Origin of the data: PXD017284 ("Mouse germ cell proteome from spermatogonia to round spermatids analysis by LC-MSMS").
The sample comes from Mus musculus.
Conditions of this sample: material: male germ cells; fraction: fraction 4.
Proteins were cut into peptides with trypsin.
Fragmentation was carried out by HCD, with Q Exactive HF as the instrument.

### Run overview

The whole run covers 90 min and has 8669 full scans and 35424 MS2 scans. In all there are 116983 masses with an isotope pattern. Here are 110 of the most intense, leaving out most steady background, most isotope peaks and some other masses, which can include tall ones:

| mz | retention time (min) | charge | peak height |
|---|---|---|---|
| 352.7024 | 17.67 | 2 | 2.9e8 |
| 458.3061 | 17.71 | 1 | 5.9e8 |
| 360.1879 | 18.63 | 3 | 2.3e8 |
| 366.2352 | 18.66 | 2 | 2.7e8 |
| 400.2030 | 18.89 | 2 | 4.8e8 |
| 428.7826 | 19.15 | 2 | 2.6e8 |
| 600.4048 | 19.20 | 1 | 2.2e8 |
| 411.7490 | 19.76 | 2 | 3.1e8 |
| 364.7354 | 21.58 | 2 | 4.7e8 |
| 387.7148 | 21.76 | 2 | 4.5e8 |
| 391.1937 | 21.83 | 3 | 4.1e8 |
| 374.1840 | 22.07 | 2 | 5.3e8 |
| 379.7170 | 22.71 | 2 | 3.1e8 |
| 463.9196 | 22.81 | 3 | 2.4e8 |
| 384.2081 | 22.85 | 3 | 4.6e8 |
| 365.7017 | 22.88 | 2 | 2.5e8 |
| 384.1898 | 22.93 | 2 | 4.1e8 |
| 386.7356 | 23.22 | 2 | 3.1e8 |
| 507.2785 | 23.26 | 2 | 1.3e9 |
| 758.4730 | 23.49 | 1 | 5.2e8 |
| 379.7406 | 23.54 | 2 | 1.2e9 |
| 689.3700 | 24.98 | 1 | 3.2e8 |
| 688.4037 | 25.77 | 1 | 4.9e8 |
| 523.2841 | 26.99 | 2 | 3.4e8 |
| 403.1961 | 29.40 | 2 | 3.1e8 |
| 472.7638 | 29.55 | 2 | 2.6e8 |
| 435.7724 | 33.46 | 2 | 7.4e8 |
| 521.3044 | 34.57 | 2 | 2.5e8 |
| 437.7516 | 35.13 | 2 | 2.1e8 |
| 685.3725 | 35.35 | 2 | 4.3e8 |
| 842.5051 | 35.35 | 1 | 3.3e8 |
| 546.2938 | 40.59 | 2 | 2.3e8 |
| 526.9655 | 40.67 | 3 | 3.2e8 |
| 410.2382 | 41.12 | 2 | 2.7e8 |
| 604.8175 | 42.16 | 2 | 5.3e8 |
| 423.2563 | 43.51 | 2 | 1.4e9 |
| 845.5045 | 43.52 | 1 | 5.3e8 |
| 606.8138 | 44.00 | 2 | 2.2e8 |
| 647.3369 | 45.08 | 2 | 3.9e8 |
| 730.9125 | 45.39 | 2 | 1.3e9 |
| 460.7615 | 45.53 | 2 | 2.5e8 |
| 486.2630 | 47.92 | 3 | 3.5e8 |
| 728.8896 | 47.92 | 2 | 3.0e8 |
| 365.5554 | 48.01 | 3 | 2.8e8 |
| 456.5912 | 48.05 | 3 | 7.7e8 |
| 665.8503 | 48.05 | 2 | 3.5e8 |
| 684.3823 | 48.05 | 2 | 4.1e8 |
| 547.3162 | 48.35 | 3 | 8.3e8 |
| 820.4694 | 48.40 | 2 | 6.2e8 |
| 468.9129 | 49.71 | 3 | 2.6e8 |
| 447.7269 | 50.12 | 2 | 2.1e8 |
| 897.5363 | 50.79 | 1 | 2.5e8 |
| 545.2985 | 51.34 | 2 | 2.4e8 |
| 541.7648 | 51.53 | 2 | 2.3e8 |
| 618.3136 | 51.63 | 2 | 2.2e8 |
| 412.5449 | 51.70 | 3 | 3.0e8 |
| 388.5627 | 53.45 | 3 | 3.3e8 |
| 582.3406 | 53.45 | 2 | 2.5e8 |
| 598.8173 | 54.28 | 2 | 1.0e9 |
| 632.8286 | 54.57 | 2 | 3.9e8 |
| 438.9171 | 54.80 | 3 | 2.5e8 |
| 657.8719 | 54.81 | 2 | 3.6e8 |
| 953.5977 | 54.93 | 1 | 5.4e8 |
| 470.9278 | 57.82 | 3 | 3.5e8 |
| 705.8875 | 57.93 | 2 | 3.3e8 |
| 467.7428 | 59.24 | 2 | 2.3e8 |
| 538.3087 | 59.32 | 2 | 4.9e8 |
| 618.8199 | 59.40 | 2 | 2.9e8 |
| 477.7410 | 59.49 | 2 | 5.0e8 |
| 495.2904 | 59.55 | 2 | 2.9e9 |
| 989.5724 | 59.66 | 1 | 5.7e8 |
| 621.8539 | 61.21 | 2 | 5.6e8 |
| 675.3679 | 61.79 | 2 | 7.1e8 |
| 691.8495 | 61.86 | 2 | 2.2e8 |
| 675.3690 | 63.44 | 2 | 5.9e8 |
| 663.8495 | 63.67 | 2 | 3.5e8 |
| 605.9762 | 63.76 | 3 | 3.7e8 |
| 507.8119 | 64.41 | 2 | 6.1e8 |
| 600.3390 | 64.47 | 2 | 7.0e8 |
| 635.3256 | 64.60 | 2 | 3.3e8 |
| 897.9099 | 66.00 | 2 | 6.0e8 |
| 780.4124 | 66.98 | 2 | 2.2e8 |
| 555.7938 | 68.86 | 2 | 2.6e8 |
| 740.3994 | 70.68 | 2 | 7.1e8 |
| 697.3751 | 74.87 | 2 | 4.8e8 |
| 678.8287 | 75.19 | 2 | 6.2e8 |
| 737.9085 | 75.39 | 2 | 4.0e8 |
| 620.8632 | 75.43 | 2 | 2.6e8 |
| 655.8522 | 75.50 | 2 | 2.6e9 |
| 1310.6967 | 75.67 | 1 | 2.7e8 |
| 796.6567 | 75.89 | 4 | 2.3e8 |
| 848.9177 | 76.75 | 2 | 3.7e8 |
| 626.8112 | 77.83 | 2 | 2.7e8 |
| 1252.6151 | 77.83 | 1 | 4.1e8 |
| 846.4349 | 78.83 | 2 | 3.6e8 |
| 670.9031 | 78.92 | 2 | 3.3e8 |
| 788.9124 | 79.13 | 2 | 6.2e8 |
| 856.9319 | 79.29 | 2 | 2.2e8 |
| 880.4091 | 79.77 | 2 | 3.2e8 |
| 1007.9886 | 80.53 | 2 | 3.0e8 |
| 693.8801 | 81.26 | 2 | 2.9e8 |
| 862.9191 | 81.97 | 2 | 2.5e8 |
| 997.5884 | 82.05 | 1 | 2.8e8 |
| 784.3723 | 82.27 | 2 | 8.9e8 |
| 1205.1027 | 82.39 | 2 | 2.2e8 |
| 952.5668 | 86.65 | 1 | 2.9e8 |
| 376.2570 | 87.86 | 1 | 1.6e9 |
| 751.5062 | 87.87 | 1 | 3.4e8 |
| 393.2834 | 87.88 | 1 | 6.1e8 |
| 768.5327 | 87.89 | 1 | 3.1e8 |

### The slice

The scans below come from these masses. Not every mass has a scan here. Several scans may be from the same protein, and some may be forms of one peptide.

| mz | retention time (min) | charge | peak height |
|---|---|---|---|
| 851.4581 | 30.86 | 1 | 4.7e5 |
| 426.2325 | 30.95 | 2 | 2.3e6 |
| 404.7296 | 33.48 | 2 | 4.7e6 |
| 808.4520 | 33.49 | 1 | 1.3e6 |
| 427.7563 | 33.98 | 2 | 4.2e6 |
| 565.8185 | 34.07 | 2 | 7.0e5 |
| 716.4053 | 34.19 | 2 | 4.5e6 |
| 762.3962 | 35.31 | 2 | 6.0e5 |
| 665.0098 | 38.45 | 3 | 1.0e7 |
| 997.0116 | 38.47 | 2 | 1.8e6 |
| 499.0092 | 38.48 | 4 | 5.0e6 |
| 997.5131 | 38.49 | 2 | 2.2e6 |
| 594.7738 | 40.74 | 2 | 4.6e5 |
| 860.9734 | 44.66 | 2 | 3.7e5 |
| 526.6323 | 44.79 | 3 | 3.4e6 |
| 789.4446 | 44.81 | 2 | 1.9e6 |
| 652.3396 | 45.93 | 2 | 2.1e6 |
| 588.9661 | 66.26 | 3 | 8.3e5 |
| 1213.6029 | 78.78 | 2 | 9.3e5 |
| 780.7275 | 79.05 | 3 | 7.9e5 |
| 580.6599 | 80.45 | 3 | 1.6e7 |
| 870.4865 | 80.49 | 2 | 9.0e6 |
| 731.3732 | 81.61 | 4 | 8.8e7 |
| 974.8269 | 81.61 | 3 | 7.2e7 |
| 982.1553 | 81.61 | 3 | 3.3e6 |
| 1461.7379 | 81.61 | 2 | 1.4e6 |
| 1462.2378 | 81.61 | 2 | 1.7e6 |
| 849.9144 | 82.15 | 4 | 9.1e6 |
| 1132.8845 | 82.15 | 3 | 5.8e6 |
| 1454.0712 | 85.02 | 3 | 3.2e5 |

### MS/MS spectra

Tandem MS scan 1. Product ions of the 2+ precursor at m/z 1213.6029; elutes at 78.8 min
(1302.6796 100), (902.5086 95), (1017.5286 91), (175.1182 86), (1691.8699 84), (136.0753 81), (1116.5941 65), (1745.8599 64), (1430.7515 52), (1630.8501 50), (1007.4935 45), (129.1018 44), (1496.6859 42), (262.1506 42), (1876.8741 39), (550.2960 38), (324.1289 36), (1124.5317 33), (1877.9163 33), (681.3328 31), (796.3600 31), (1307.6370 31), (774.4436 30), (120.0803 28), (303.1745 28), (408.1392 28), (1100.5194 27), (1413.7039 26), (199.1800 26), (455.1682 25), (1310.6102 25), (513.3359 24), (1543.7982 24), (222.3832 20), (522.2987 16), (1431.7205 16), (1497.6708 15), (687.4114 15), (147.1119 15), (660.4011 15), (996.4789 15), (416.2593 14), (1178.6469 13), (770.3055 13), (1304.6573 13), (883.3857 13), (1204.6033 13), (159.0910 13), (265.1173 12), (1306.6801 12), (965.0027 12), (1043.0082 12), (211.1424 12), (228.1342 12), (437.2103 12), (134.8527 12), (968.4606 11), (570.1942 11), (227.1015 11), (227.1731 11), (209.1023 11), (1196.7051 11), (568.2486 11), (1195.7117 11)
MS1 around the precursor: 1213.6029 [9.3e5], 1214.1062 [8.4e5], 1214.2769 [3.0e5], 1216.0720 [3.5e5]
Fragment matches: 175.1182 is y1, 303.1745 is y2, 416.2593 is y3, 687.4114 is y6, 774.4436 is y7, 902.5086 is y8, 1017.5286 is y9, 1116.5941 is y10, 1302.6796 is y11, 1430.7515 is y12, 1543.7982 is y13, 1630.8501 is y14, 1745.8599 is y15, 1007.4935 is y17++, 1043.0082 is y18++, 1100.5194 is y19++, 227.1731 is b2, 550.2960 is b5, 681.3328 is b6, 796.3600 is b7, 883.3857 is b8, 996.4789 is b9, 1124.5317 is b10, 1310.6102 is b11, 1413.7039 is y12-NH3, 199.1800 is a2, 522.2987 is a5, 1204.6033 is prec-H2O++, 209.1023 is AH internal, 324.1289 is N[Deamidated]AH internal, 437.2103 is LN[Deamidated]AH internal, 455.1682 is N[Deamidated]AHM internal, 159.0910 is immonium W
Proposed peptide: ILN[Deamidated]AHMDSLQWVDQSSALLQR
Assignment confidence: high, 98%
From: Nuclear pore glycoprotein p62 (Nup62, Q63850)

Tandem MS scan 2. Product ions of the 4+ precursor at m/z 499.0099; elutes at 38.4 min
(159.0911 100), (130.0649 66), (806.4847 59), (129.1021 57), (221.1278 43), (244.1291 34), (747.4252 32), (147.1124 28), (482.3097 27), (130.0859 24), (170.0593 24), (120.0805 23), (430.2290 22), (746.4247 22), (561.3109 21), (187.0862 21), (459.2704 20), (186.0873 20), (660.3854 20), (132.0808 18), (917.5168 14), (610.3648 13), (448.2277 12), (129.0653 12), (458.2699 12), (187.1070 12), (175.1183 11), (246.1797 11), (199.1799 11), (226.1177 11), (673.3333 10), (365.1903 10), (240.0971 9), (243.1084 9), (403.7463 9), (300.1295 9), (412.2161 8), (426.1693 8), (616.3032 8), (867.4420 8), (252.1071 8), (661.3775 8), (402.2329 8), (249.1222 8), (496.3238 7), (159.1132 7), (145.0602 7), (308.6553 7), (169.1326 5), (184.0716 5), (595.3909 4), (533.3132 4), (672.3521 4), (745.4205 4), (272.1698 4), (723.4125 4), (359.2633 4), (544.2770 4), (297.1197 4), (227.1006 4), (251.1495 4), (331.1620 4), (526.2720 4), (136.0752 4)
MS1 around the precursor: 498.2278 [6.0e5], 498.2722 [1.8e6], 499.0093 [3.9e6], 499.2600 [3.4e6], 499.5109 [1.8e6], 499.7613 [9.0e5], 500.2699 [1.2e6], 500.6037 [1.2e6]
Fragment matches: 147.1124 is y1, 246.1797 is y2, 359.2633 is y3, 496.3238 is y4, 610.3648 is y5, 806.4847 is y7, 403.7463 is y7++, 244.1291 is b2, 331.1620 is b3, 430.2290 is b4, 616.3032 is b5, 308.6553 is b5++, 673.3333 is b6, 129.1021 is y1-H2O, 130.0859 is y1-NH3, 917.5168 is y8-NH3, 459.2704 is y8-NH3++, 226.1177 is b2-H2O, 227.1006 is b2-NH3, 412.2161 is b4-H2O, 402.2329 is a4, 243.1084 is GGQ internal, 300.1295 is GGGQ internal, 365.1903 is NHL internal, 448.2277 is PVNH internal, 561.3109 is PVNHL internal, 159.0911 is immonium W
Proposed peptide: KDSVWGSGGGQQPVNHLVK
Assignment confidence: high, 99%
From: Programmed cell death protein 4 (Pdcd4, Q61823)

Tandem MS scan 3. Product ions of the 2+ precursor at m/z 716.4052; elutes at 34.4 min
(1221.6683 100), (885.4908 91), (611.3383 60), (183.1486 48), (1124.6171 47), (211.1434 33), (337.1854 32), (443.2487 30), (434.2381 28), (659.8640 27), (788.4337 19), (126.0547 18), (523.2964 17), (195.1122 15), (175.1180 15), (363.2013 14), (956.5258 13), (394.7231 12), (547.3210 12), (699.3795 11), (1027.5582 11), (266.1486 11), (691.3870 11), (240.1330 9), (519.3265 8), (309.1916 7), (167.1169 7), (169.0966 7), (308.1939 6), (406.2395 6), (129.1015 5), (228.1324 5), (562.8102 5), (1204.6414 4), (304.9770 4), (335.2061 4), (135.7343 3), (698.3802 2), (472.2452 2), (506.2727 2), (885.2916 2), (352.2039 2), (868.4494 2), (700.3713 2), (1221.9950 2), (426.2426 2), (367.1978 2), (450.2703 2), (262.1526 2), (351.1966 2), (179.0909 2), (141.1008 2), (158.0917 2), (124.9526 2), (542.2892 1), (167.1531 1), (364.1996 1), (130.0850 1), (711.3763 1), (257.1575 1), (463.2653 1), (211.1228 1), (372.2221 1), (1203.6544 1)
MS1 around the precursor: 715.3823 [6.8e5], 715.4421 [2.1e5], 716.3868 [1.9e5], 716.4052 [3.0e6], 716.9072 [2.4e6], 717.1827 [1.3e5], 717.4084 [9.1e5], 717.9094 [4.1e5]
Fragment matches: 175.1180 is y1, 426.2426 is y4, 523.2964 is y5, 691.3870 is y7, 788.4337 is y8, 394.7231 is y8++, 885.4908 is y9, 443.2487 is y9++, 956.5258 is y10, 1027.5582 is y11, 1124.6171 is y12, 562.8102 is y12++, 1221.6683 is y13, 611.3383 is y13++, 659.8640 is y14++, 211.1434 is b2, 308.1939 is b3, 547.3210 is b6, 158.0917 is y1-NH3, 506.2727 is y5-NH3, 1204.6414 is y13-NH3, 183.1486 is a2, 519.3265 is a6, 141.1008 is PA-CO internal, 167.1169 is PP-CO internal, 169.0966 is PA internal, 195.1122 is PP internal, 240.1330 is PAA internal, 266.1486 is PPA internal, 337.1854 is PPAA internal, 363.2013 is PPPA internal, 434.2381 is PPPAA internal
Proposed peptide: LPPPAAPPPAPPPGR
Assignment confidence: high, 99%
From: FMR1 autosomal homolog 2 (Fxr2, A0A991EKZ2)

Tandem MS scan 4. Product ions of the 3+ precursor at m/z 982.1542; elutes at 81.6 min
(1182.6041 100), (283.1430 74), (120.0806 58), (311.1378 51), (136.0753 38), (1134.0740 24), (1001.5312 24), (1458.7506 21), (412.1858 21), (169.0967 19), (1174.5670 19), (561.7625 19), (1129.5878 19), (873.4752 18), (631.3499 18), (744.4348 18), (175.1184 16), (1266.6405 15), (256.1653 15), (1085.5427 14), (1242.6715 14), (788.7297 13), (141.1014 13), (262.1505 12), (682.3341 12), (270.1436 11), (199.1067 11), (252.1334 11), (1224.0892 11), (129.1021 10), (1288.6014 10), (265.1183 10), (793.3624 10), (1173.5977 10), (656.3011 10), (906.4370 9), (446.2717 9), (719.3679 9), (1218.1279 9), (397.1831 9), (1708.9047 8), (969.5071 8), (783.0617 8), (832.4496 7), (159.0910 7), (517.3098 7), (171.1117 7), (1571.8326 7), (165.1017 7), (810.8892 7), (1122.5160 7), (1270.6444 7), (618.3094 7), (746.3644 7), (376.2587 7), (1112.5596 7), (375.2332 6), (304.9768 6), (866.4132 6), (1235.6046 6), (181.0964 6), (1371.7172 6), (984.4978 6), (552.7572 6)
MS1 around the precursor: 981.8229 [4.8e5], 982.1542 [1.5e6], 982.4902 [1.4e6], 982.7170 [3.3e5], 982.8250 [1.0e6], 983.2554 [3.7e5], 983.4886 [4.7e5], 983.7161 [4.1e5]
Fragment matches: 175.1184 is y1, 618.3094 is y5, 719.3679 is y6, 832.4496 is y7, 969.5071 is y8, 1270.6444 is y11, 1174.5670 is y20++, 1224.0892 is y21++, 1288.6014 is y22++, 256.1653 is b3, 744.4348 is b7, 1001.5312 is b9, 866.4132 is b16++, 984.4978 is b9-NH3, 120.0806 is immonium F
Proposed peptide: AALLEVFQEAHEQSVGMLHLTESINR, carrying a sodium ion in place of a proton (+21.982 Da) at an undetermined site
Assignment confidence: fairly high, 90%
From: DNA replication licensing factor MCM3 (Mcm3, P25206)

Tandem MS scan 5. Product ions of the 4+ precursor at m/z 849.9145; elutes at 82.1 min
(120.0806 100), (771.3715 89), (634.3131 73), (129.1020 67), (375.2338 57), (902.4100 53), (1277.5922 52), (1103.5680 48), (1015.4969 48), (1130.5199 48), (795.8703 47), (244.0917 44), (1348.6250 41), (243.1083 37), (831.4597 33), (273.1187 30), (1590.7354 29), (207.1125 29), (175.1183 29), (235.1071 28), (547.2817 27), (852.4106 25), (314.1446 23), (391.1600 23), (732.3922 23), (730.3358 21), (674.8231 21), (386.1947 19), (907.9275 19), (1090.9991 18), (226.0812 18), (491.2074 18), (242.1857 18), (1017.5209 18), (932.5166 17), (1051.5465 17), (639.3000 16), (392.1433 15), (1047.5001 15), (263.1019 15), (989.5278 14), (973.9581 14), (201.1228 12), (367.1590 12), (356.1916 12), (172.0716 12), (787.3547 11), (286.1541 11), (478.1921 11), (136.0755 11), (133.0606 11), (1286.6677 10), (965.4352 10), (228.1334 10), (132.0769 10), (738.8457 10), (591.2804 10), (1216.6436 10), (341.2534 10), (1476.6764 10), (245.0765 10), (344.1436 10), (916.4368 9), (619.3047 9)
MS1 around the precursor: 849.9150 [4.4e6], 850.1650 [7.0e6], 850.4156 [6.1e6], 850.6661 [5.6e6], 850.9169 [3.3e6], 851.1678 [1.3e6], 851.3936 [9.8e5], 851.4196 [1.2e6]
Fragment matches: 175.1183 is y1, 375.2338 is y3, 547.2817 is y5, 634.3131 is y6, 771.3715 is y7, 386.1947 is y7++, 902.4100 is y8, 1015.4969 is y9, 1130.5199 is y10, 1277.5922 is y11, 639.3000 is y11++, 1348.6250 is y12, 674.8231 is y12++, 1476.6764 is y13, 738.8457 is y13++, 1590.7354 is y14, 795.8703 is y14++, 852.4106 is y15++, 916.4368 is y16++, 973.9581 is y17++, 1090.9991 is y19++, 242.1857 is b2, 341.2534 is b3, 732.3922 is b6, 831.4597 is b7, 932.5166 is b8, 989.5278 is b9, 1103.5680 is b10, 1216.6436 is b11, 730.3358 is y13-NH3++, 787.3547 is y14-NH3++, 907.9275 is y16-NH3++, 965.4352 is y17-NH3++, 1286.6677 is b12-NH3, 172.0716 is GN internal, 201.1228 is VT internal, 207.1125 is SF-CO internal, 228.1334 is NL internal, 235.1071 is SF internal, 243.1083 is NQ internal, 244.0917 is DQ internal, 245.0765 is DE internal, 263.1019 is FD internal, 273.1187 is TGN internal, 314.1446 is NQA internal, 344.1436 is VDE internal, 356.1916 is QIN internal, 391.1600 is FDQ internal, 392.1433 is DEF internal, 478.1921 is SFDQ internal, 120.0806 is immonium F
Proposed peptide: IKVDEFVTGNLSFDQINQAFDLMHSGDSIR
Assignment confidence: high, 98%
From: Alcohol dehydrogenase class-3 (Adh5, P28474)

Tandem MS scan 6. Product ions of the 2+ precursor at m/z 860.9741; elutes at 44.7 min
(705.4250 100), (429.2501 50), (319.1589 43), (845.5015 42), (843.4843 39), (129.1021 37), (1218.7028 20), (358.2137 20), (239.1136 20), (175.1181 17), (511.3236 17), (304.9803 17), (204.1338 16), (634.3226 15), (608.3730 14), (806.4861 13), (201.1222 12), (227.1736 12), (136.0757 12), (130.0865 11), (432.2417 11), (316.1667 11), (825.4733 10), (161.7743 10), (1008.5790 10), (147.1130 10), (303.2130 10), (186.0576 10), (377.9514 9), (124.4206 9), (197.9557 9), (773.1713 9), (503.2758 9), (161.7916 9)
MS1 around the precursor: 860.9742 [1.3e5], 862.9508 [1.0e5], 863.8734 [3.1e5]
Fragment matches: 147.1130 is y1, 511.3236 is y5, 608.3730 is y6, 705.4250 is y7, 806.4861 is y8, 1008.5790 is y10, 1218.7028 is y12, 201.1222 is b2, 129.1021 is y1-H2O, 130.0865 is y1-NH3
Proposed peptide: VTSTNPLTTTPPPPVAK
Assignment confidence: high, 99%
From: ArfGAP with SH3 domain, ankyrin repeat and PH domain 2 (Asap2, E9PX52)

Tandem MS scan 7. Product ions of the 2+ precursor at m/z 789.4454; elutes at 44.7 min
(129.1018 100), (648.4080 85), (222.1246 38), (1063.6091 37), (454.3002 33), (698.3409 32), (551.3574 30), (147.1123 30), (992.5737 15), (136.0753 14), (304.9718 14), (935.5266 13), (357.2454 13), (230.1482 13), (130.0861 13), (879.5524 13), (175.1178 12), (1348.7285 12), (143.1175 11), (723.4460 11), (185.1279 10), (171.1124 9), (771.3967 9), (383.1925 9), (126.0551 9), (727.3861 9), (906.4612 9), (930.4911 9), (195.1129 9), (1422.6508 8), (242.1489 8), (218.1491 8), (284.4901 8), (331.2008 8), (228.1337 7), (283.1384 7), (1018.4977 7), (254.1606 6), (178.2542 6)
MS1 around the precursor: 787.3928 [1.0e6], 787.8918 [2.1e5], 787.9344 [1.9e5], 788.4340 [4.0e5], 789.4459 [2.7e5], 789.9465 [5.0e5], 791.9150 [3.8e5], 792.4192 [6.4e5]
Fragment matches: 147.1123 is y1, 357.2454 is y3, 454.3002 is y4, 551.3574 is y5, 648.4080 is y6, 992.5737 is y10, 1063.6091 is y11, 1348.7285 is y14, 230.1482 is b2, 930.4911 is b10, 129.1018 is y1-H2O, 130.0861 is y1-NH3, 143.1175 is GI-CO internal, 171.1124 is GI internal, 185.1279 is IA internal, 195.1129 is PP internal, 242.1489 is GIA internal
Proposed peptide: TKN[Deamidated]GIAGSSLPPPPIK
Assignment confidence: fairly high, 90%
From: YTH domain-containing family protein 2 (Ythdf2, Q91YT7)

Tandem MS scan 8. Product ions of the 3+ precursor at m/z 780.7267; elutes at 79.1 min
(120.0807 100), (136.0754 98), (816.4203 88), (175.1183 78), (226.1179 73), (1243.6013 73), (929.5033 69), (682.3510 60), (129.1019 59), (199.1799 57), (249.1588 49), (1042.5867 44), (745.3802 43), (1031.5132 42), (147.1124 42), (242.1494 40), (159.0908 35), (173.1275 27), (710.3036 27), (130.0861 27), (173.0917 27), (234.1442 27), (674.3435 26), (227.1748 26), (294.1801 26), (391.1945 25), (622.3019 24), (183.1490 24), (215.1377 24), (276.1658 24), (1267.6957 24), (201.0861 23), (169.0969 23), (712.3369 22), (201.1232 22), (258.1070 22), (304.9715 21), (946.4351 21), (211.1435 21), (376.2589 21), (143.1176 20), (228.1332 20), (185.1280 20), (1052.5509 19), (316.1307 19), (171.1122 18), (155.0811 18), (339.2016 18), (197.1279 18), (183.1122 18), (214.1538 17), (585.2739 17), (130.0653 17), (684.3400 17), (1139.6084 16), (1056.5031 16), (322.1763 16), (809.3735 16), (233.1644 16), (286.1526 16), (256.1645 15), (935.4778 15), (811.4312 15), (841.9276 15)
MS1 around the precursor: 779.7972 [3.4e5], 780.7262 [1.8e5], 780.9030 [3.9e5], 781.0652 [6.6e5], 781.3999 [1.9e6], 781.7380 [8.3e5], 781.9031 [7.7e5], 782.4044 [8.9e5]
Fragment matches: 175.1183 is y1, 391.1945 is y3, 710.3036 is y6, 809.3735 is y7, 946.4351 is y8, 1243.6013 is y11, 622.3019 is y11++, 322.1763 is b3-H2O, 120.0807 is immonium F
Proposed peptide: EPILQSPMSLPSLHVFGDTDR via the M+1 peak
Assignment confidence: fairly high, 90%
From: Esterase OVCA2 (Ovca2, Q9D7E3)

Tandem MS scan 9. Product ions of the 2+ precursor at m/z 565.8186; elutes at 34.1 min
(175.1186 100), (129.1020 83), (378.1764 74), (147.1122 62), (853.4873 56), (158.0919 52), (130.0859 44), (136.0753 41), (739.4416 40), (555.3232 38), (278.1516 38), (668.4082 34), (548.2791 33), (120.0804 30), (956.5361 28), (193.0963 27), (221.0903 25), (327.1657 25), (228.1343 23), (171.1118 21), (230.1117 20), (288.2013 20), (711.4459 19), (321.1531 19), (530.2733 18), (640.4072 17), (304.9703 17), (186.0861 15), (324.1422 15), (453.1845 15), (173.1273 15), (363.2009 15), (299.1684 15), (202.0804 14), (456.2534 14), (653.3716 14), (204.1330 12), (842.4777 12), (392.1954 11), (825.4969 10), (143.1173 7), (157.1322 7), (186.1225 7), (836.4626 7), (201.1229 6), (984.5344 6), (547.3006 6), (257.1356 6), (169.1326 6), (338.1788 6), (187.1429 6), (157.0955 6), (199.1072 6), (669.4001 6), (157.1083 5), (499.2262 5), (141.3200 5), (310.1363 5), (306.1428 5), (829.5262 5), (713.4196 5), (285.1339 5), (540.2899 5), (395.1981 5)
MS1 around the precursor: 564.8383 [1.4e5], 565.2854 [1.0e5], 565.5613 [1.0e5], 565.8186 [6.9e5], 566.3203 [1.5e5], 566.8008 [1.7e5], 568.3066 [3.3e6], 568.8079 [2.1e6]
Fragment matches: 147.1122 is y1, 278.1516 is y2, 392.1954 is y3, 456.2534 is b4, 555.3232 is b5, 668.4082 is b6, 739.4416 is b7, 853.4873 is b8, 984.5344 is b9, 129.1020 is y1-H2O, 130.0859 is y1-NH3, 836.4626 is b8-NH3, 711.4459 is a7, 825.4969 is a8, 956.5361 is a9, 299.1684 is LAN internal
Proposed peptide: REVAVLANMK
Assignment confidence: high, 99%
From: Serine/threonine-protein kinase Nek1 (Nek1, P51954)

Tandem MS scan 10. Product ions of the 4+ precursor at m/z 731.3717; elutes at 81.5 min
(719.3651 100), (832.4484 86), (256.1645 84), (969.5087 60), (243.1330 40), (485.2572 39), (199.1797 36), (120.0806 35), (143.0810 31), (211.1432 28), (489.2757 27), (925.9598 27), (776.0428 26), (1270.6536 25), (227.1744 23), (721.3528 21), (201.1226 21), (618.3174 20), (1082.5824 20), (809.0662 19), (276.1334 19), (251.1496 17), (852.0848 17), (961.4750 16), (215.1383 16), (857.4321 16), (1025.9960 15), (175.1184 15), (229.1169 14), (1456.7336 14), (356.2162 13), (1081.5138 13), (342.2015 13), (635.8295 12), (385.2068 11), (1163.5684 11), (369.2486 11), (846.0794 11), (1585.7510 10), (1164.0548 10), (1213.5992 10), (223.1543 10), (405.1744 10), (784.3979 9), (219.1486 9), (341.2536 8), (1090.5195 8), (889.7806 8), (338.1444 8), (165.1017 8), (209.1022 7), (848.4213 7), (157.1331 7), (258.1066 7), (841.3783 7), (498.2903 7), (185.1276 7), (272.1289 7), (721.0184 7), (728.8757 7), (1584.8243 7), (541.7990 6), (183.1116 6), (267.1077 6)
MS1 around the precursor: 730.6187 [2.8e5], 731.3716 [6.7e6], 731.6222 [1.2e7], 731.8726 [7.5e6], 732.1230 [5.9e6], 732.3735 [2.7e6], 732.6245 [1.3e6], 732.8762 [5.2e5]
Relative to scan 4, this peptide measures about 21.98 Da lighter. Recurring here: that scan's b3, y1, y5, y6, y7, y8 and y11. Moved by the same mass, divided by the ion's charge: scan 4's y20++ to 1163.5684.
Fragment matches: 175.1184 is y1, 489.2757 is y4, 618.3174 is y5, 719.3651 is y6, 832.4484 is y7, 969.5087 is y8, 485.2572 is y8++, 1082.5824 is y9, 541.7990 is y9++, 1270.6536 is y11, 635.8295 is y11++, 728.8757 is y13++, 857.4321 is y15++, 925.9598 is y16++, 961.4750 is y17++, 1025.9960 is y18++, 1163.5684 is y20++, 776.0428 is y20+++, 809.0662 is y21+++, 852.0848 is y22+++, 889.7806 is y23+++, 143.0810 is b2, 256.1645 is b3, 369.2486 is b4, 498.2903 is b5, 784.3979 is y14-NH3++, 848.4213 is y15-H2O++, 1081.5138 is y19-NH3++, 341.2536 is a4, 157.1331 is AL-CO internal, 183.1116 is SI-H2O internal, 185.1276 is AL internal, 199.1797 is LL-CO internal, 201.1226 is SI internal, 209.1022 is AH internal, 215.1383 is LT internal, 223.1543 is LH-CO internal, 227.1744 is LL internal, 229.1169 is EV internal, 243.1330 is LE internal, 251.1496 is LH internal, 258.1066 is QE internal, 267.1077 is HE internal, 276.1334 is FQ internal, 338.1444 is EAH internal, 342.2015 is LEV internal, 356.2162 is LLE internal, 405.1744 is FQE internal, 120.0806 is immonium F
Proposed peptide: AALLEVFQEAHEQSVGMLHLTESINR
Assignment confidence: high, 99%
From: DNA replication licensing factor MCM3 (Mcm3, P25206)

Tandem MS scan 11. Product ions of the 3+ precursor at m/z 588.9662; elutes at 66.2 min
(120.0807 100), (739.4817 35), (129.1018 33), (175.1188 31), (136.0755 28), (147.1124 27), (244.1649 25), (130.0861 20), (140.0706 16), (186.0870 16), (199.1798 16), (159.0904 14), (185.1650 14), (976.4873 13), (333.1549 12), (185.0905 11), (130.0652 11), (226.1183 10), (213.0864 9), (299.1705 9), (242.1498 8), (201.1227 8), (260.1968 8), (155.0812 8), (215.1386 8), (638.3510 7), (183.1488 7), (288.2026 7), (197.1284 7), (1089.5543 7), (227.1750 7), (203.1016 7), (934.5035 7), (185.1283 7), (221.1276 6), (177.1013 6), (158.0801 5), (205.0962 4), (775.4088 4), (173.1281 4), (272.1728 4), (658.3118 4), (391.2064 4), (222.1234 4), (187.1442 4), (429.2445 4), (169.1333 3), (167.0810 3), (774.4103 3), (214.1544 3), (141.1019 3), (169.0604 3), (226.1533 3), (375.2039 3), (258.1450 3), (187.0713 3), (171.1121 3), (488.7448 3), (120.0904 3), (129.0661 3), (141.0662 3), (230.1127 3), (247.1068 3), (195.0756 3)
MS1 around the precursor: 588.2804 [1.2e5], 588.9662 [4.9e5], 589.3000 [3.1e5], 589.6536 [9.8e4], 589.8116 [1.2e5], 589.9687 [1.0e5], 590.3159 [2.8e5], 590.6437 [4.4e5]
Fragment matches: 147.1124 is y1, 260.1968 is y2, 638.3510 is y5, 775.4088 is y6, 976.4873 is y8, 488.7448 is y8++, 129.1018 is y1-H2O, 130.0861 is y1-NH3, 213.0864 is b2-H2O, 658.3118 is b6-H2O, 203.1016 is a2, 299.1705 is GQL internal, 333.1549 is FGQ internal, 120.0807 is immonium F, 136.0755 is immonium Y
Proposed peptide: ETFGQLISNHSQYLK
Assignment confidence: fairly high, 90%
From: Adenosine deaminase domain-containing protein 1 (Adad1, Q5SUE7)

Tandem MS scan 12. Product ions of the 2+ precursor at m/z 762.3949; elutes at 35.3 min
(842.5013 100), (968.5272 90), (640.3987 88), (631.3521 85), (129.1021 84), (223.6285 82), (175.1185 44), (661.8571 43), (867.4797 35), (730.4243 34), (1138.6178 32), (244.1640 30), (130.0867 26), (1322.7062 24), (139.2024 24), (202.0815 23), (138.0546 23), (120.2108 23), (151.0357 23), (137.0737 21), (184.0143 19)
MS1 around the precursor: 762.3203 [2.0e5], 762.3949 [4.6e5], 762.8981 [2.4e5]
Fragment matches: 175.1185 is y1, 631.3521 is y6, 730.4243 is y7, 867.4797 is y8, 968.5272 is y9, 1138.6178 is y11, 1322.7062 is y13, 661.8571 is y13++, 202.0815 is b2
Proposed peptide: NSPSGITHVIASNAR
Assignment confidence: high, 99%
From: SMC5-SMC6 complex localization factor protein 1 (Slf1, Q8R3P9)

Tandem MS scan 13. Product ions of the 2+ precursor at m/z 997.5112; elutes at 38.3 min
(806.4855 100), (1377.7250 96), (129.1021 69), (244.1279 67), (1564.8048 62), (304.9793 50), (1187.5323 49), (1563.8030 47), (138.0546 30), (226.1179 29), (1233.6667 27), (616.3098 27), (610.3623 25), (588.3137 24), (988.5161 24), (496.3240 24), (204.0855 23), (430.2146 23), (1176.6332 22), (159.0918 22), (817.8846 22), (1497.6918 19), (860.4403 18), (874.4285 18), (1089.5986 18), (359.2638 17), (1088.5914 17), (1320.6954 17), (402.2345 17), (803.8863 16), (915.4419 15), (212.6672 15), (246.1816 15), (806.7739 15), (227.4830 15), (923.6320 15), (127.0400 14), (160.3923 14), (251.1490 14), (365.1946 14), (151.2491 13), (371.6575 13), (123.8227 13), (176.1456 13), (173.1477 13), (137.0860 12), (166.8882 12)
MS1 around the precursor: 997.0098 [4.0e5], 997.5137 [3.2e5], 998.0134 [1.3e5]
Fragment matches: 246.1816 is y2, 359.2638 is y3, 496.3240 is y4, 610.3623 is y5, 806.4855 is y7, 1176.6332 is y11, 1233.6667 is y12, 1320.6954 is y13, 1377.7250 is y14, 1563.8030 is y15, 244.1279 is b2, 616.3098 is b5, 1187.5323 is b12, 1497.6918 is b15, 817.8846 is b16++, 874.4285 is b17++, 129.1021 is y1-H2O, 226.1179 is b2-H2O, 915.4419 is b18-NH3++, 588.3137 is a5, 988.5161 is prec-NH3++, 251.1490 is HL internal, 365.1946 is NHL internal, 159.0918 is immonium W, 1564.8048 is y15 13C
Proposed peptide: KDSVWGSGGGQQPVNHLVK via the M+1 peak
Assignment confidence: high, 99%
From: Programmed cell death protein 4 (Pdcd4, Q61823)

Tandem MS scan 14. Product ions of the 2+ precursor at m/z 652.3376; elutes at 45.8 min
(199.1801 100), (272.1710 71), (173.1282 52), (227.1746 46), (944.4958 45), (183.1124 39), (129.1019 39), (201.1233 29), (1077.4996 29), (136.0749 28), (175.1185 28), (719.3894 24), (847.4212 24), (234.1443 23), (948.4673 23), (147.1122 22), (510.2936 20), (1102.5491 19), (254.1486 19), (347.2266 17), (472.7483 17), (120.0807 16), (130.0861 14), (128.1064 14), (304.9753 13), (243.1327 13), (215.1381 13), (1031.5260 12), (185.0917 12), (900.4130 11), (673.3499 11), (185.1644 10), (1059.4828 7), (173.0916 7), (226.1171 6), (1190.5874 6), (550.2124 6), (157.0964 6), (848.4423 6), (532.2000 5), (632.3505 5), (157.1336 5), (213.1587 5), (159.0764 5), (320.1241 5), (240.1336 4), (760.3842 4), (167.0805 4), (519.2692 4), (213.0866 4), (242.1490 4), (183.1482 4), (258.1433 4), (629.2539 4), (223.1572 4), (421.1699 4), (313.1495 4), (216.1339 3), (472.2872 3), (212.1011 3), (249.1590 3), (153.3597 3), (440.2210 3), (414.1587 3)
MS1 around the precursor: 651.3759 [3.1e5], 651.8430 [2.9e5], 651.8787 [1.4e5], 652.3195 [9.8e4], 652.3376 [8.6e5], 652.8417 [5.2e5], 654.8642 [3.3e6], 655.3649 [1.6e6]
Fragment matches: 147.1122 is y1, 234.1443 is y2, 347.2266 is y3, 510.2936 is y4, 673.3499 is y5, 760.3842 is y6, 847.4212 is y7, 948.4673 is y8, 1077.4996 is y9, 1190.5874 is y10, 227.1746 is b2, 129.1019 is y1-H2O, 130.0861 is y1-NH3, 216.1339 is y2-H2O, 1059.4828 is y9-H2O, 199.1801 is a2, 136.0749 is immonium Y
Proposed peptide: ILETSSYYISK
Assignment confidence: high, 99%
From: Family with sequence similarity 90, member A1B (Fam90a1b, Q9D4F3)

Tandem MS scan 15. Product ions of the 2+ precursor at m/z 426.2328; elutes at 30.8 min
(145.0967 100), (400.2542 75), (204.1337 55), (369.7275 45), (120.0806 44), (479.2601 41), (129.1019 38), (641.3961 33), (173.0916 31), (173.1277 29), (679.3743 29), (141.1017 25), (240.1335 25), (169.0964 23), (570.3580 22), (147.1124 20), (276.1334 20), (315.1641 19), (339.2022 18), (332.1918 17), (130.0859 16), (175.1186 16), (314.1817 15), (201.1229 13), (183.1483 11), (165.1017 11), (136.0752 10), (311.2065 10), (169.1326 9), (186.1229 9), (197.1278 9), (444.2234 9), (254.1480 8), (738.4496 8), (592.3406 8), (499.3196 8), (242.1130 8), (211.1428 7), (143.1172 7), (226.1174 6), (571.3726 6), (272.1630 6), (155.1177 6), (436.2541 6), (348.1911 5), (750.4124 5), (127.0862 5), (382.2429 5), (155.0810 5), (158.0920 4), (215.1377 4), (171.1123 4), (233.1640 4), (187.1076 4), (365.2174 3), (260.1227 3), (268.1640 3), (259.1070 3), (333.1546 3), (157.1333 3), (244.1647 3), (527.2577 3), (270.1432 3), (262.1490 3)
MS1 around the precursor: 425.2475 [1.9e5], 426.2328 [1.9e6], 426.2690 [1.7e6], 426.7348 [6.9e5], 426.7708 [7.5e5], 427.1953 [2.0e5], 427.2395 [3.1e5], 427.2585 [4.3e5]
Fragment matches: 147.1124 is y1, 204.1337 is y2, 332.1918 is y3, 479.2601 is y4, 240.1335 is y4++, 592.3406 is y5, 679.3743 is y6, 750.4124 is y7, 173.0916 is b2, 260.1227 is b3, 129.1019 is y1-H2O, 130.0859 is y1-NH3, 186.1229 is y2-H2O, 187.1076 is y2-NH3, 314.1817 is y3-H2O, 315.1641 is y3-NH3, 155.0810 is b2-H2O, 242.1130 is b3-H2O, 145.0967 is a2, 173.1277 is SI-CO internal, 201.1229 is SI internal, 276.1334 is FQ internal, 333.1546 is FQG internal, 348.1911 is SIF internal, 120.0806 is immonium F
Proposed peptide: TASIFQGK
Assignment confidence: high, 99%
From: Protein zyg-11 homolog A (Zyg11a, A2BFL2)
Another precursor seems to contribute: IPAAVPVGK/2 at m/z 426.27, with 211.1428 is b2, 400.2542 is y4, 499.3196 is y5, 570.3580 is y6, 641.3961 is y7, 738.4496 is y8

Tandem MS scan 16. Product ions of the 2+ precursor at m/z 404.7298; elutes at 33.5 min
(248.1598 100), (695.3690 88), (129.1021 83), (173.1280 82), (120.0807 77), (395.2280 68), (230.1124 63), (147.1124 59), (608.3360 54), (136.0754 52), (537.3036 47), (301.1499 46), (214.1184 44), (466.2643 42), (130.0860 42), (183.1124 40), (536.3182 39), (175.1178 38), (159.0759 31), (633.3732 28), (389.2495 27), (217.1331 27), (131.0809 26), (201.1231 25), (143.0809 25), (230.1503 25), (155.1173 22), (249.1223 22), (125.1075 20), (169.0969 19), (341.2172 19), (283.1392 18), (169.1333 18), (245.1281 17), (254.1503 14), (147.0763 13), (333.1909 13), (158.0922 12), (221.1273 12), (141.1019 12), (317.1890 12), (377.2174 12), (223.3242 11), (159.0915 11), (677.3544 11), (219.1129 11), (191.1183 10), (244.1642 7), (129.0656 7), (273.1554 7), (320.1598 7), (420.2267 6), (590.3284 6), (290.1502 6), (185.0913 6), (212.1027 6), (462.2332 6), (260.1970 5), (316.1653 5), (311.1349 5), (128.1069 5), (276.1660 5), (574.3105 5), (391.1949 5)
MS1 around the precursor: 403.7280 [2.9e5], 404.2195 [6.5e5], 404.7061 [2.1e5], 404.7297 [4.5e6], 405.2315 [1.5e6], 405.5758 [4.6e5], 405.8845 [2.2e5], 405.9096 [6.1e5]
Fragment matches: 147.1124 is y1, 248.1598 is y2, 395.2280 is y3, 466.2643 is y4, 537.3036 is y5, 608.3360 is y6, 695.3690 is y7, 201.1231 is b2, 129.1021 is y1-H2O, 130.0860 is y1-NH3, 230.1503 is y2-H2O, 377.2174 is y3-H2O, 590.3284 is y6-H2O, 677.3544 is y7-H2O, 183.1124 is b2-H2O, 254.1503 is b3-H2O, 173.1280 is a2, 244.1642 is a3, 131.0809 is SA-CO internal, 143.0809 is AA internal, 159.0759 is SA internal, 191.1183 is AF-CO internal, 212.1027 is SAA-H2O internal, 214.1184 is AAA internal, 219.1129 is AF internal, 221.1273 is FT-CO internal, 230.1124 is SAA internal, 249.1223 is FT internal, 290.1502 is AAF internal, 301.1499 is SAAA internal, 320.1598 is AFT internal, 391.1949 is AAFT internal, 120.0807 is immonium F
Proposed peptide: LSAAAFTK
Assignment confidence: high, 99%
From: Protein zyg-11 homolog A (Zyg11a, A2BFL2)

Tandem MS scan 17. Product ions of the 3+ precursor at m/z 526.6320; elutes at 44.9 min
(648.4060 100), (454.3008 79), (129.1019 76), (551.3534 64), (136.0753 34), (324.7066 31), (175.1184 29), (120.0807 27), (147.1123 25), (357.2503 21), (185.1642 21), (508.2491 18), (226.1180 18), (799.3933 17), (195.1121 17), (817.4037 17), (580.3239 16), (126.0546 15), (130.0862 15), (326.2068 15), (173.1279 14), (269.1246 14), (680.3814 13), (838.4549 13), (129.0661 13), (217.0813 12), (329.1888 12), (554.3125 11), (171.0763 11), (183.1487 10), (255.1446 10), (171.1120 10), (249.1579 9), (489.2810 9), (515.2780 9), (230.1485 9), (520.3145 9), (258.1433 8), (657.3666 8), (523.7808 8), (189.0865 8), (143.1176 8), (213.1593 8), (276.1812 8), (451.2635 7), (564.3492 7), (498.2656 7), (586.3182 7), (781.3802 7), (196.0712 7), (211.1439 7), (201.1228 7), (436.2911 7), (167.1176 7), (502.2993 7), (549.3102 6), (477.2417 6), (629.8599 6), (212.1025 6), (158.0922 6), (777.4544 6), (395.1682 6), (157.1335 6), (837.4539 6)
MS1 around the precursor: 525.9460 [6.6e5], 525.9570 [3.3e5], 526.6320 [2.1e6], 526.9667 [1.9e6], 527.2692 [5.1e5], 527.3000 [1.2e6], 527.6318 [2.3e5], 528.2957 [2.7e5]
Same neutral mass as scan 7, in a different charge state and at about the same time. The peaks in common include scan 7's b2, y1, y3, y4, y5 and y6.
Fragment matches: 147.1123 is y1, 357.2503 is y3, 454.3008 is y4, 551.3534 is y5, 276.1812 is y5++, 648.4060 is y6, 324.7066 is y6++, 230.1485 is b2, 515.2780 is b5, 258.1433 is b5++, 586.3182 is b6, 817.4037 is b9, 129.1019 is y1-H2O, 130.0862 is y1-NH3, 436.2911 is y4-H2O, 799.3933 is b9-H2O, 129.0661 is AG internal, 143.1176 is GI-CO internal, 167.1176 is PP-CO internal, 171.1120 is GI internal, 173.1279 is SL-CO internal, 183.1487 is LP-CO internal, 195.1121 is PP internal, 201.1228 is SL internal, 211.1439 is LP internal, 502.2993 is PPPPI internal
Proposed peptide: TKN[Deamidated]GIAGSSLPPPPIK
Assignment confidence: fairly high, 95%
From: YTH domain-containing family protein 2 (Ythdf2, Q91YT7)

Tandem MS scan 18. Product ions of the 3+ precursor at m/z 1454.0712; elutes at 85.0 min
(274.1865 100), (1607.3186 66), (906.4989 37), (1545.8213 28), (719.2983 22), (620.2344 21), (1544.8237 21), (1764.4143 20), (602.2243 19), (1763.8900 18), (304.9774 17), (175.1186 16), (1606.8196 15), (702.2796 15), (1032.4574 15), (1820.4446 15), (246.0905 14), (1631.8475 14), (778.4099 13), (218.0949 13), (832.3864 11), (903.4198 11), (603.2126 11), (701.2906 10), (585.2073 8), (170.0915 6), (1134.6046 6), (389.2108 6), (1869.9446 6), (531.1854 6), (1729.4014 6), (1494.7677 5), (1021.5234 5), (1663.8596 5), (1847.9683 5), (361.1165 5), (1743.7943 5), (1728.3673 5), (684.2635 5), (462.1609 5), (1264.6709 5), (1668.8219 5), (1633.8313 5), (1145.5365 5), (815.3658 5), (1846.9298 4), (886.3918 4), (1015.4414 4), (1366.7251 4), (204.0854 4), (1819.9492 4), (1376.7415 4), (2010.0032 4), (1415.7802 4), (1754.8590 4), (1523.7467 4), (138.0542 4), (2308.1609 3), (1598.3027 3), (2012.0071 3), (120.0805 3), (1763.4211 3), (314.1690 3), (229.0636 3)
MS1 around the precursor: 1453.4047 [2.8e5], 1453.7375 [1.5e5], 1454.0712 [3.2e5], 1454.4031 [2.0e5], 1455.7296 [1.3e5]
Fragment matches: 175.1186 is y1, 274.1865 is y2, 389.2108 is y3, 778.4099 is y6, 906.4989 is y7, 1021.5234 is y8, 1134.6046 is y9, 1376.7415 is y11, 1544.8237 is y13, 1631.8475 is y14, 1846.9298 is y16, 2010.0032 is y17, 1494.7677 is y26++, 1607.3186 is y29++, 1663.8596 is y30++, 1728.3673 is y31++, 1763.8900 is y32++, 1820.4446 is y33++, 1869.9446 is y34++, 246.0905 is b2, 361.1165 is b3, 462.1609 is b4, 620.2344 is b6, 719.2983 is b7, 832.3864 is b8, 903.4198 is b9, 1032.4574 is b10, 1145.5365 is b11, 1598.3027 is y29-H2O++, 1754.8590 is y32-H2O++, 229.0636 is b2-NH3, 531.1854 is b5-H2O, 602.2243 is b6-H2O, 603.2126 is b6-NH3, 701.2906 is b7-H2O, 702.2796 is b7-NH3, 815.3658 is b8-NH3, 886.3918 is b9-NH3, 1015.4414 is b10-NH3, 218.0949 is a2, 314.1690 is LAE internal, 120.0805 is immonium F, 1545.8213 is y13 13C
Proposed peptide: NMDTSAVLAEIPAGPGREPVQ[Deamidated]TLYSQSPALELDKFLEDVR via the M+2 peak
Assignment confidence: fairly high, 85%
From: Nuclear receptor-binding protein (Nrbp1, Q99J45)

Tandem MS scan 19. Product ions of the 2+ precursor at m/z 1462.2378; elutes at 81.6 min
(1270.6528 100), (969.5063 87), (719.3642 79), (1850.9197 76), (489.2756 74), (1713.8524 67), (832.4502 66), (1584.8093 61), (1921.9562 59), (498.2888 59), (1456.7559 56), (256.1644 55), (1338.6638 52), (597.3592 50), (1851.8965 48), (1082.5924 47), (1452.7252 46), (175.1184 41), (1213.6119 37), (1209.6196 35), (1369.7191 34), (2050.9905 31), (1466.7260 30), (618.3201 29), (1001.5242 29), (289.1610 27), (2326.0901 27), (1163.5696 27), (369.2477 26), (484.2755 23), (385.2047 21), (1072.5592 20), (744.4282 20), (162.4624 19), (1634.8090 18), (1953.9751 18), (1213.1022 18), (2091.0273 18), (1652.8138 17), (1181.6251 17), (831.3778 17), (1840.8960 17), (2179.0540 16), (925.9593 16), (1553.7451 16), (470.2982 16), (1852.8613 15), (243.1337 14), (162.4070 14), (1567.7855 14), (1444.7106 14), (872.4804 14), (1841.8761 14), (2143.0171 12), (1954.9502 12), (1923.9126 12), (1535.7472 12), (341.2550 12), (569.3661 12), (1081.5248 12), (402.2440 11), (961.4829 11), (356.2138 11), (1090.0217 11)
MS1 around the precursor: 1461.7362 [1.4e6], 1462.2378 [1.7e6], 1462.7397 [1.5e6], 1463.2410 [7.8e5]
Fragment matches: 175.1184 is y1, 289.1610 is y2, 402.2440 is y3, 489.2756 is y4, 618.3201 is y5, 719.3642 is y6, 832.4502 is y7, 969.5063 is y8, 1082.5924 is y9, 1270.6528 is y11, 1369.7191 is y12, 1456.7559 is y13, 1584.8093 is y14, 1713.8524 is y15, 1850.9197 is y16, 925.9593 is y16++, 1921.9562 is y17, 961.4829 is y17++, 2050.9905 is y18, 2179.0540 is y19, 1090.0217 is y19++, 2326.0901 is y20, 1163.5696 is y20++, 1213.1022 is y21++, 256.1644 is b3, 369.2477 is b4, 498.2888 is b5, 597.3592 is b6, 744.4282 is b7, 872.4804 is b8, 1001.5242 is b9, 1072.5592 is b10, 1209.6196 is b11, 1338.6638 is b12, 1466.7260 is b13, 1553.7451 is b14, 1652.8138 is b15, 1840.8960 is b17, 1953.9751 is b18, 2091.0273 is b19, 1567.7855 is y14-NH3, 1081.5248 is y19-NH3++, 1535.7472 is b14-H2O, 1634.8090 is b15-H2O, 341.2550 is a4, 470.2982 is a5, 569.3661 is a6, 1181.6251 is a11, 1452.7252 is prec-H2O++, 243.1337 is LE internal, 356.2138 is LLE internal, 1213.6119 is y21++ 13C
Proposed peptide: AALLEVFQEAHEQSVGMLHLTESINR via the M+1 peak
Assignment confidence: high, 99%
From: DNA replication licensing factor MCM3 (Mcm3, P25206)

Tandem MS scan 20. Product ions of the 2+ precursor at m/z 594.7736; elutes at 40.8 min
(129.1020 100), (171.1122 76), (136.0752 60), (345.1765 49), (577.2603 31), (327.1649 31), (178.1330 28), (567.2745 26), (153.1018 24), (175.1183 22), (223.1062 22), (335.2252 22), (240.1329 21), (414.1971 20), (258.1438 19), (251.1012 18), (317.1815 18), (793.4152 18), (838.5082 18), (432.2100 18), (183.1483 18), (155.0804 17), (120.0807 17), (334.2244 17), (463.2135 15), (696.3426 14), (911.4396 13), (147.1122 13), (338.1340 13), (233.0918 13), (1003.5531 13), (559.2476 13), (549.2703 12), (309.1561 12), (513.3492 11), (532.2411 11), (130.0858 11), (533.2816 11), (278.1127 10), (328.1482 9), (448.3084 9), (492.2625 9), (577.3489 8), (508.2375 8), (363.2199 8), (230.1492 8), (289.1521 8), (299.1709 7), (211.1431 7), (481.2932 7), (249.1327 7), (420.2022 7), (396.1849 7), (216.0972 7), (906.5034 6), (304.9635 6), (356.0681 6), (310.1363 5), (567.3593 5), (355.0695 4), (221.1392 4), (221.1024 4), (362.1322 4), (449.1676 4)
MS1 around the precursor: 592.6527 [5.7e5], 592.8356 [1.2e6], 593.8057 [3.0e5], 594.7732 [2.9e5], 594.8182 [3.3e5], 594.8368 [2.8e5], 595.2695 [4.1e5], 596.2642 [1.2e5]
Fragment matches: 175.1183 is y1, 420.2022 is y3, 533.2816 is y4, 696.3426 is y5, 911.4396 is y7, 278.1127 is b2, 136.0752 is immonium Y
Proposed peptide: YNSQYLNMR
Assignment confidence: fairly high, 90%
From: Uncharacterized protein KIAA1958 homolog (Q8C4P0)

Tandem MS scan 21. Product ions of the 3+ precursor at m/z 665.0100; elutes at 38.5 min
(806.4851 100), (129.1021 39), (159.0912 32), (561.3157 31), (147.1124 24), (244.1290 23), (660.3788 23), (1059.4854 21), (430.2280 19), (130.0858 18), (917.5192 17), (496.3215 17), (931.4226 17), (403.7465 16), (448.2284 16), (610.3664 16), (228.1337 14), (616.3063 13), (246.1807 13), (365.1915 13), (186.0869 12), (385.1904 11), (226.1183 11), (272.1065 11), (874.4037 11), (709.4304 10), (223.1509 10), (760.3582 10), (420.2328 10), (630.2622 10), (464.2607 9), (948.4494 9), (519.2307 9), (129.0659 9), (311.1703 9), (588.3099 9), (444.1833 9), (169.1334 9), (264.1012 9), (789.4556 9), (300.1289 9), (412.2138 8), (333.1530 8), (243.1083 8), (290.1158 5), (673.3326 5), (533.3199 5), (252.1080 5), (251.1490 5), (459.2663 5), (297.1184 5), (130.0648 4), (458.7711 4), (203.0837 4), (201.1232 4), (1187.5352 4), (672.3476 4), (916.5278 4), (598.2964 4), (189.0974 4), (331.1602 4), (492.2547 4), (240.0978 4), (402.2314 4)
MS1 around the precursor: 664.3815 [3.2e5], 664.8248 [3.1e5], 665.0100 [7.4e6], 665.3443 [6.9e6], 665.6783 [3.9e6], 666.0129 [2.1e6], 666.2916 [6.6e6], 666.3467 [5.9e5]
Same neutral mass as scan 2, at another charge and at about the same time. Shared peaks include that scan's b5, b6, y1, y2, y4, y5, y7 and y7++.
Fragment matches: 147.1124 is y1, 246.1807 is y2, 496.3215 is y4, 610.3664 is y5, 709.4304 is y6, 806.4851 is y7, 403.7465 is y7++, 244.1290 is b2, 331.1602 is b3, 430.2280 is b4, 616.3063 is b5, 673.3326 is b6, 760.3582 is b7, 874.4037 is b9, 931.4226 is b10, 1059.4854 is b11, 1187.5352 is b12, 129.1021 is y1-H2O, 130.0858 is y1-NH3, 789.4556 is y7-NH3, 917.5192 is y8-NH3, 459.2663 is y8-NH3++, 226.1183 is b2-H2O, 412.2138 is b4-H2O, 598.2964 is b5-H2O, 402.2314 is a4, 588.3099 is a5, 186.0869 is GQ internal, 243.1083 is GGQ internal, 251.1490 is HL internal, 252.1080 is NH internal, 300.1289 is GGGQ internal, 311.1703 is PVN internal, 365.1915 is NHL internal, 448.2284 is PVNH internal, 464.2607 is VNHL internal, 561.3157 is PVNHL internal, 660.3788 is PVNHLV internal, 159.0912 is immonium W
Proposed peptide: KDSVWGSGGGQQPVNHLVK
Assignment confidence: high, 99%
From: Programmed cell death protein 4 (Pdcd4, Q61823)

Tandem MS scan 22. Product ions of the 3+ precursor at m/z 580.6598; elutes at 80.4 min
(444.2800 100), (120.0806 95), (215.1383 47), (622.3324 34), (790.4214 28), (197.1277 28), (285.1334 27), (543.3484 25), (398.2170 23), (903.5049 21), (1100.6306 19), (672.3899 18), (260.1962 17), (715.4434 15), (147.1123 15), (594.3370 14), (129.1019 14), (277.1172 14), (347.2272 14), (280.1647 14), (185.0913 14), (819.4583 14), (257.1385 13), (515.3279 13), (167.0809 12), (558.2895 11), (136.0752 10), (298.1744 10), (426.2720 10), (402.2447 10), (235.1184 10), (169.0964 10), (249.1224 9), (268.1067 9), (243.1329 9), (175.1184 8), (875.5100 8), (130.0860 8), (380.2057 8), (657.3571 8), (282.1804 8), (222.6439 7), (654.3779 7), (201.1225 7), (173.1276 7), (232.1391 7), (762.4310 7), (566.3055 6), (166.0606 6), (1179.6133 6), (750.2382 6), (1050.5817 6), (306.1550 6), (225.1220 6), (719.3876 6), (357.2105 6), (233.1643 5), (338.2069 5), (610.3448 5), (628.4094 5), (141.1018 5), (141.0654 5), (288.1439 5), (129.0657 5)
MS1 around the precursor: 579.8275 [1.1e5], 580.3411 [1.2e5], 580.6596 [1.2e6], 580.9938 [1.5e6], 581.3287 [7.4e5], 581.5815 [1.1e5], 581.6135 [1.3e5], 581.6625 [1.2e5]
Fragment matches: 147.1123 is y1, 260.1962 is y2, 347.2272 is y3, 444.2800 is y4, 222.6439 is y4++, 543.3484 is y5, 672.3899 is y6, 819.4583 is y7, 1100.6306 is y10, 243.1329 is b2, 129.1019 is y1-H2O, 130.0860 is y1-NH3, 426.2720 is y4-H2O, 654.3779 is y6-H2O, 610.3448 is y11-H2O++, 225.1220 is b2-H2O, 338.2069 is b3-H2O, 622.3324 is b5-H2O, 719.3876 is b6-H2O, 790.4214 is b7-H2O, 903.5049 is b8-H2O, 1050.5817 is b9-H2O, 1179.6133 is b10-H2O, 215.1383 is a2, 141.1018 is PA-CO internal, 167.0809 is PS-H2O internal, 169.0964 is PA internal, 173.1276 is SL-CO internal, 185.0913 is PS internal, 197.1277 is VP internal, 201.1225 is SL internal, 235.1184 is HP internal, 249.1224 is FE-CO internal, 257.1385 is FH-CO internal, 277.1172 is FE internal, 280.1647 is PSL-H2O internal, 282.1804 is PAL internal, 285.1334 is FH internal, 298.1744 is PSL internal, 306.1550 is HPA internal, 398.2170 is LFH internal, 558.2895 is PALFE internal, 657.3571 is PALFEV internal, 120.0806 is immonium F
Proposed peptide: ELLFHPALFEVPSLK
Assignment confidence: high, 99%
From: Nuclear receptor-binding protein (Nrbp1, Q99J45)

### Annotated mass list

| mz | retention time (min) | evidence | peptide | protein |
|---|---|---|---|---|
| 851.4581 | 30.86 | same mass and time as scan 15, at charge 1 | TASIFQGK | Zyg11a |
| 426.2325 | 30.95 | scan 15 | TASIFQGK | Zyg11a |
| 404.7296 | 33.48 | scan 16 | LSAAAFTK | Zyg11a |
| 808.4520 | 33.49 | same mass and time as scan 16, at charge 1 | LSAAAFTK | Zyg11a |
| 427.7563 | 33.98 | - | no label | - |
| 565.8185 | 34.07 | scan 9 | REVAVLANMK | Nek1 |
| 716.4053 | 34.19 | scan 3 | LPPPAAPPPAPPPGR | Fxr2 |
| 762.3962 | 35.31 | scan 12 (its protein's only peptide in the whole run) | NSPSGITHVIASNAR | Slf1 (rests on one peptide) |
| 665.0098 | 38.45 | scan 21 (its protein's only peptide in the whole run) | KDSVWGSGGGQQPVNHLVK | Pdcd4 (rests on one peptide) |
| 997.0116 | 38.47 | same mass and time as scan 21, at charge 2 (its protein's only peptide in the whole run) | KDSVWGSGGGQQPVNHLVK | Pdcd4 (rests on one peptide) |
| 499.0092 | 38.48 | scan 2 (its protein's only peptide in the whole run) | KDSVWGSGGGQQPVNHLVK | Pdcd4 (rests on one peptide) |
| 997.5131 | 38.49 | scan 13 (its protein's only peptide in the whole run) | KDSVWGSGGGQQPVNHLVK via the M+1 peak | Pdcd4 (rests on one peptide) |
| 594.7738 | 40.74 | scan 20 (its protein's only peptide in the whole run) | YNSQYLNMR | Uncharacterized protein KIAA1958 homolog (Q8C4P0) (rests on one peptide) |
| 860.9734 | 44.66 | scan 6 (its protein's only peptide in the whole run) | VTSTNPLTTTPPPPVAK | Asap2 (rests on one peptide) |
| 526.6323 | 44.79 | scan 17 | TKN[Deamidated]GIAGSSLPPPPIK | Ythdf2 |
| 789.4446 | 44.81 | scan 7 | TKN[Deamidated]GIAGSSLPPPPIK | Ythdf2 |
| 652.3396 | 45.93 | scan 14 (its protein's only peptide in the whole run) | ILETSSYYISK | Fam90a1b (rests on one peptide) |
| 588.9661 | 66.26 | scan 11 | ETFGQLISNHSQYLK | Adad1 |
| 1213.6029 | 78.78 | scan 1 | ILN[Deamidated]AHMDSLQWVDQSSALLQR | Nup62 |
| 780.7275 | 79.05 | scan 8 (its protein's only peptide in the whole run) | EPILQSPMSLPSLHVFGDTDR via the M+1 peak | Ovca2 (rests on one peptide) |
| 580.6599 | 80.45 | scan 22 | ELLFHPALFEVPSLK | Nrbp1 |
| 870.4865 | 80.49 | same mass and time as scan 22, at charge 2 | ELLFHPALFEVPSLK | Nrbp1 |
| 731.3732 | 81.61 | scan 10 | AALLEVFQEAHEQSVGMLHLTESINR | Mcm3 |
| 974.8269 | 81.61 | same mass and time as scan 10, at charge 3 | AALLEVFQEAHEQSVGMLHLTESINR | Mcm3 |
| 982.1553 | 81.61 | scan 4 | AALLEVFQEAHEQSVGMLHLTESINR plus a sodium ion in place of a proton (+21.982 Da), site not determined | Mcm3 |
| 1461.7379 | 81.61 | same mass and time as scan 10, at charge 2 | AALLEVFQEAHEQSVGMLHLTESINR | Mcm3 |
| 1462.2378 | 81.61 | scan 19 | AALLEVFQEAHEQSVGMLHLTESINR via the M+1 peak | Mcm3 |
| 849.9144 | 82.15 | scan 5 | IKVDEFVTGNLSFDQINQAFDLMHSGDSIR | Adh5 |
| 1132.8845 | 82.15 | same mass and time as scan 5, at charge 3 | IKVDEFVTGNLSFDQINQAFDLMHSGDSIR | Adh5 |
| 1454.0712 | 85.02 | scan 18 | NMDTSAVLAEIPAGPGREPVQ[Deamidated]TLYSQSPALELDKFLEDVR via the M+2 peak | Nrbp1 |

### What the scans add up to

- Scans 15 and 16: 2 peptides of Protein zyg-11 homolog A (Zyg11a, A2BFL2). These scans cover residues 11-18 and 32-39 of its 627 residues.
- Scans 18 and 22: 2 peptides of Nuclear receptor-binding protein (Nrbp1, Q99J45). These scans cover residues 320-334 and 359-398 of its 535 residues.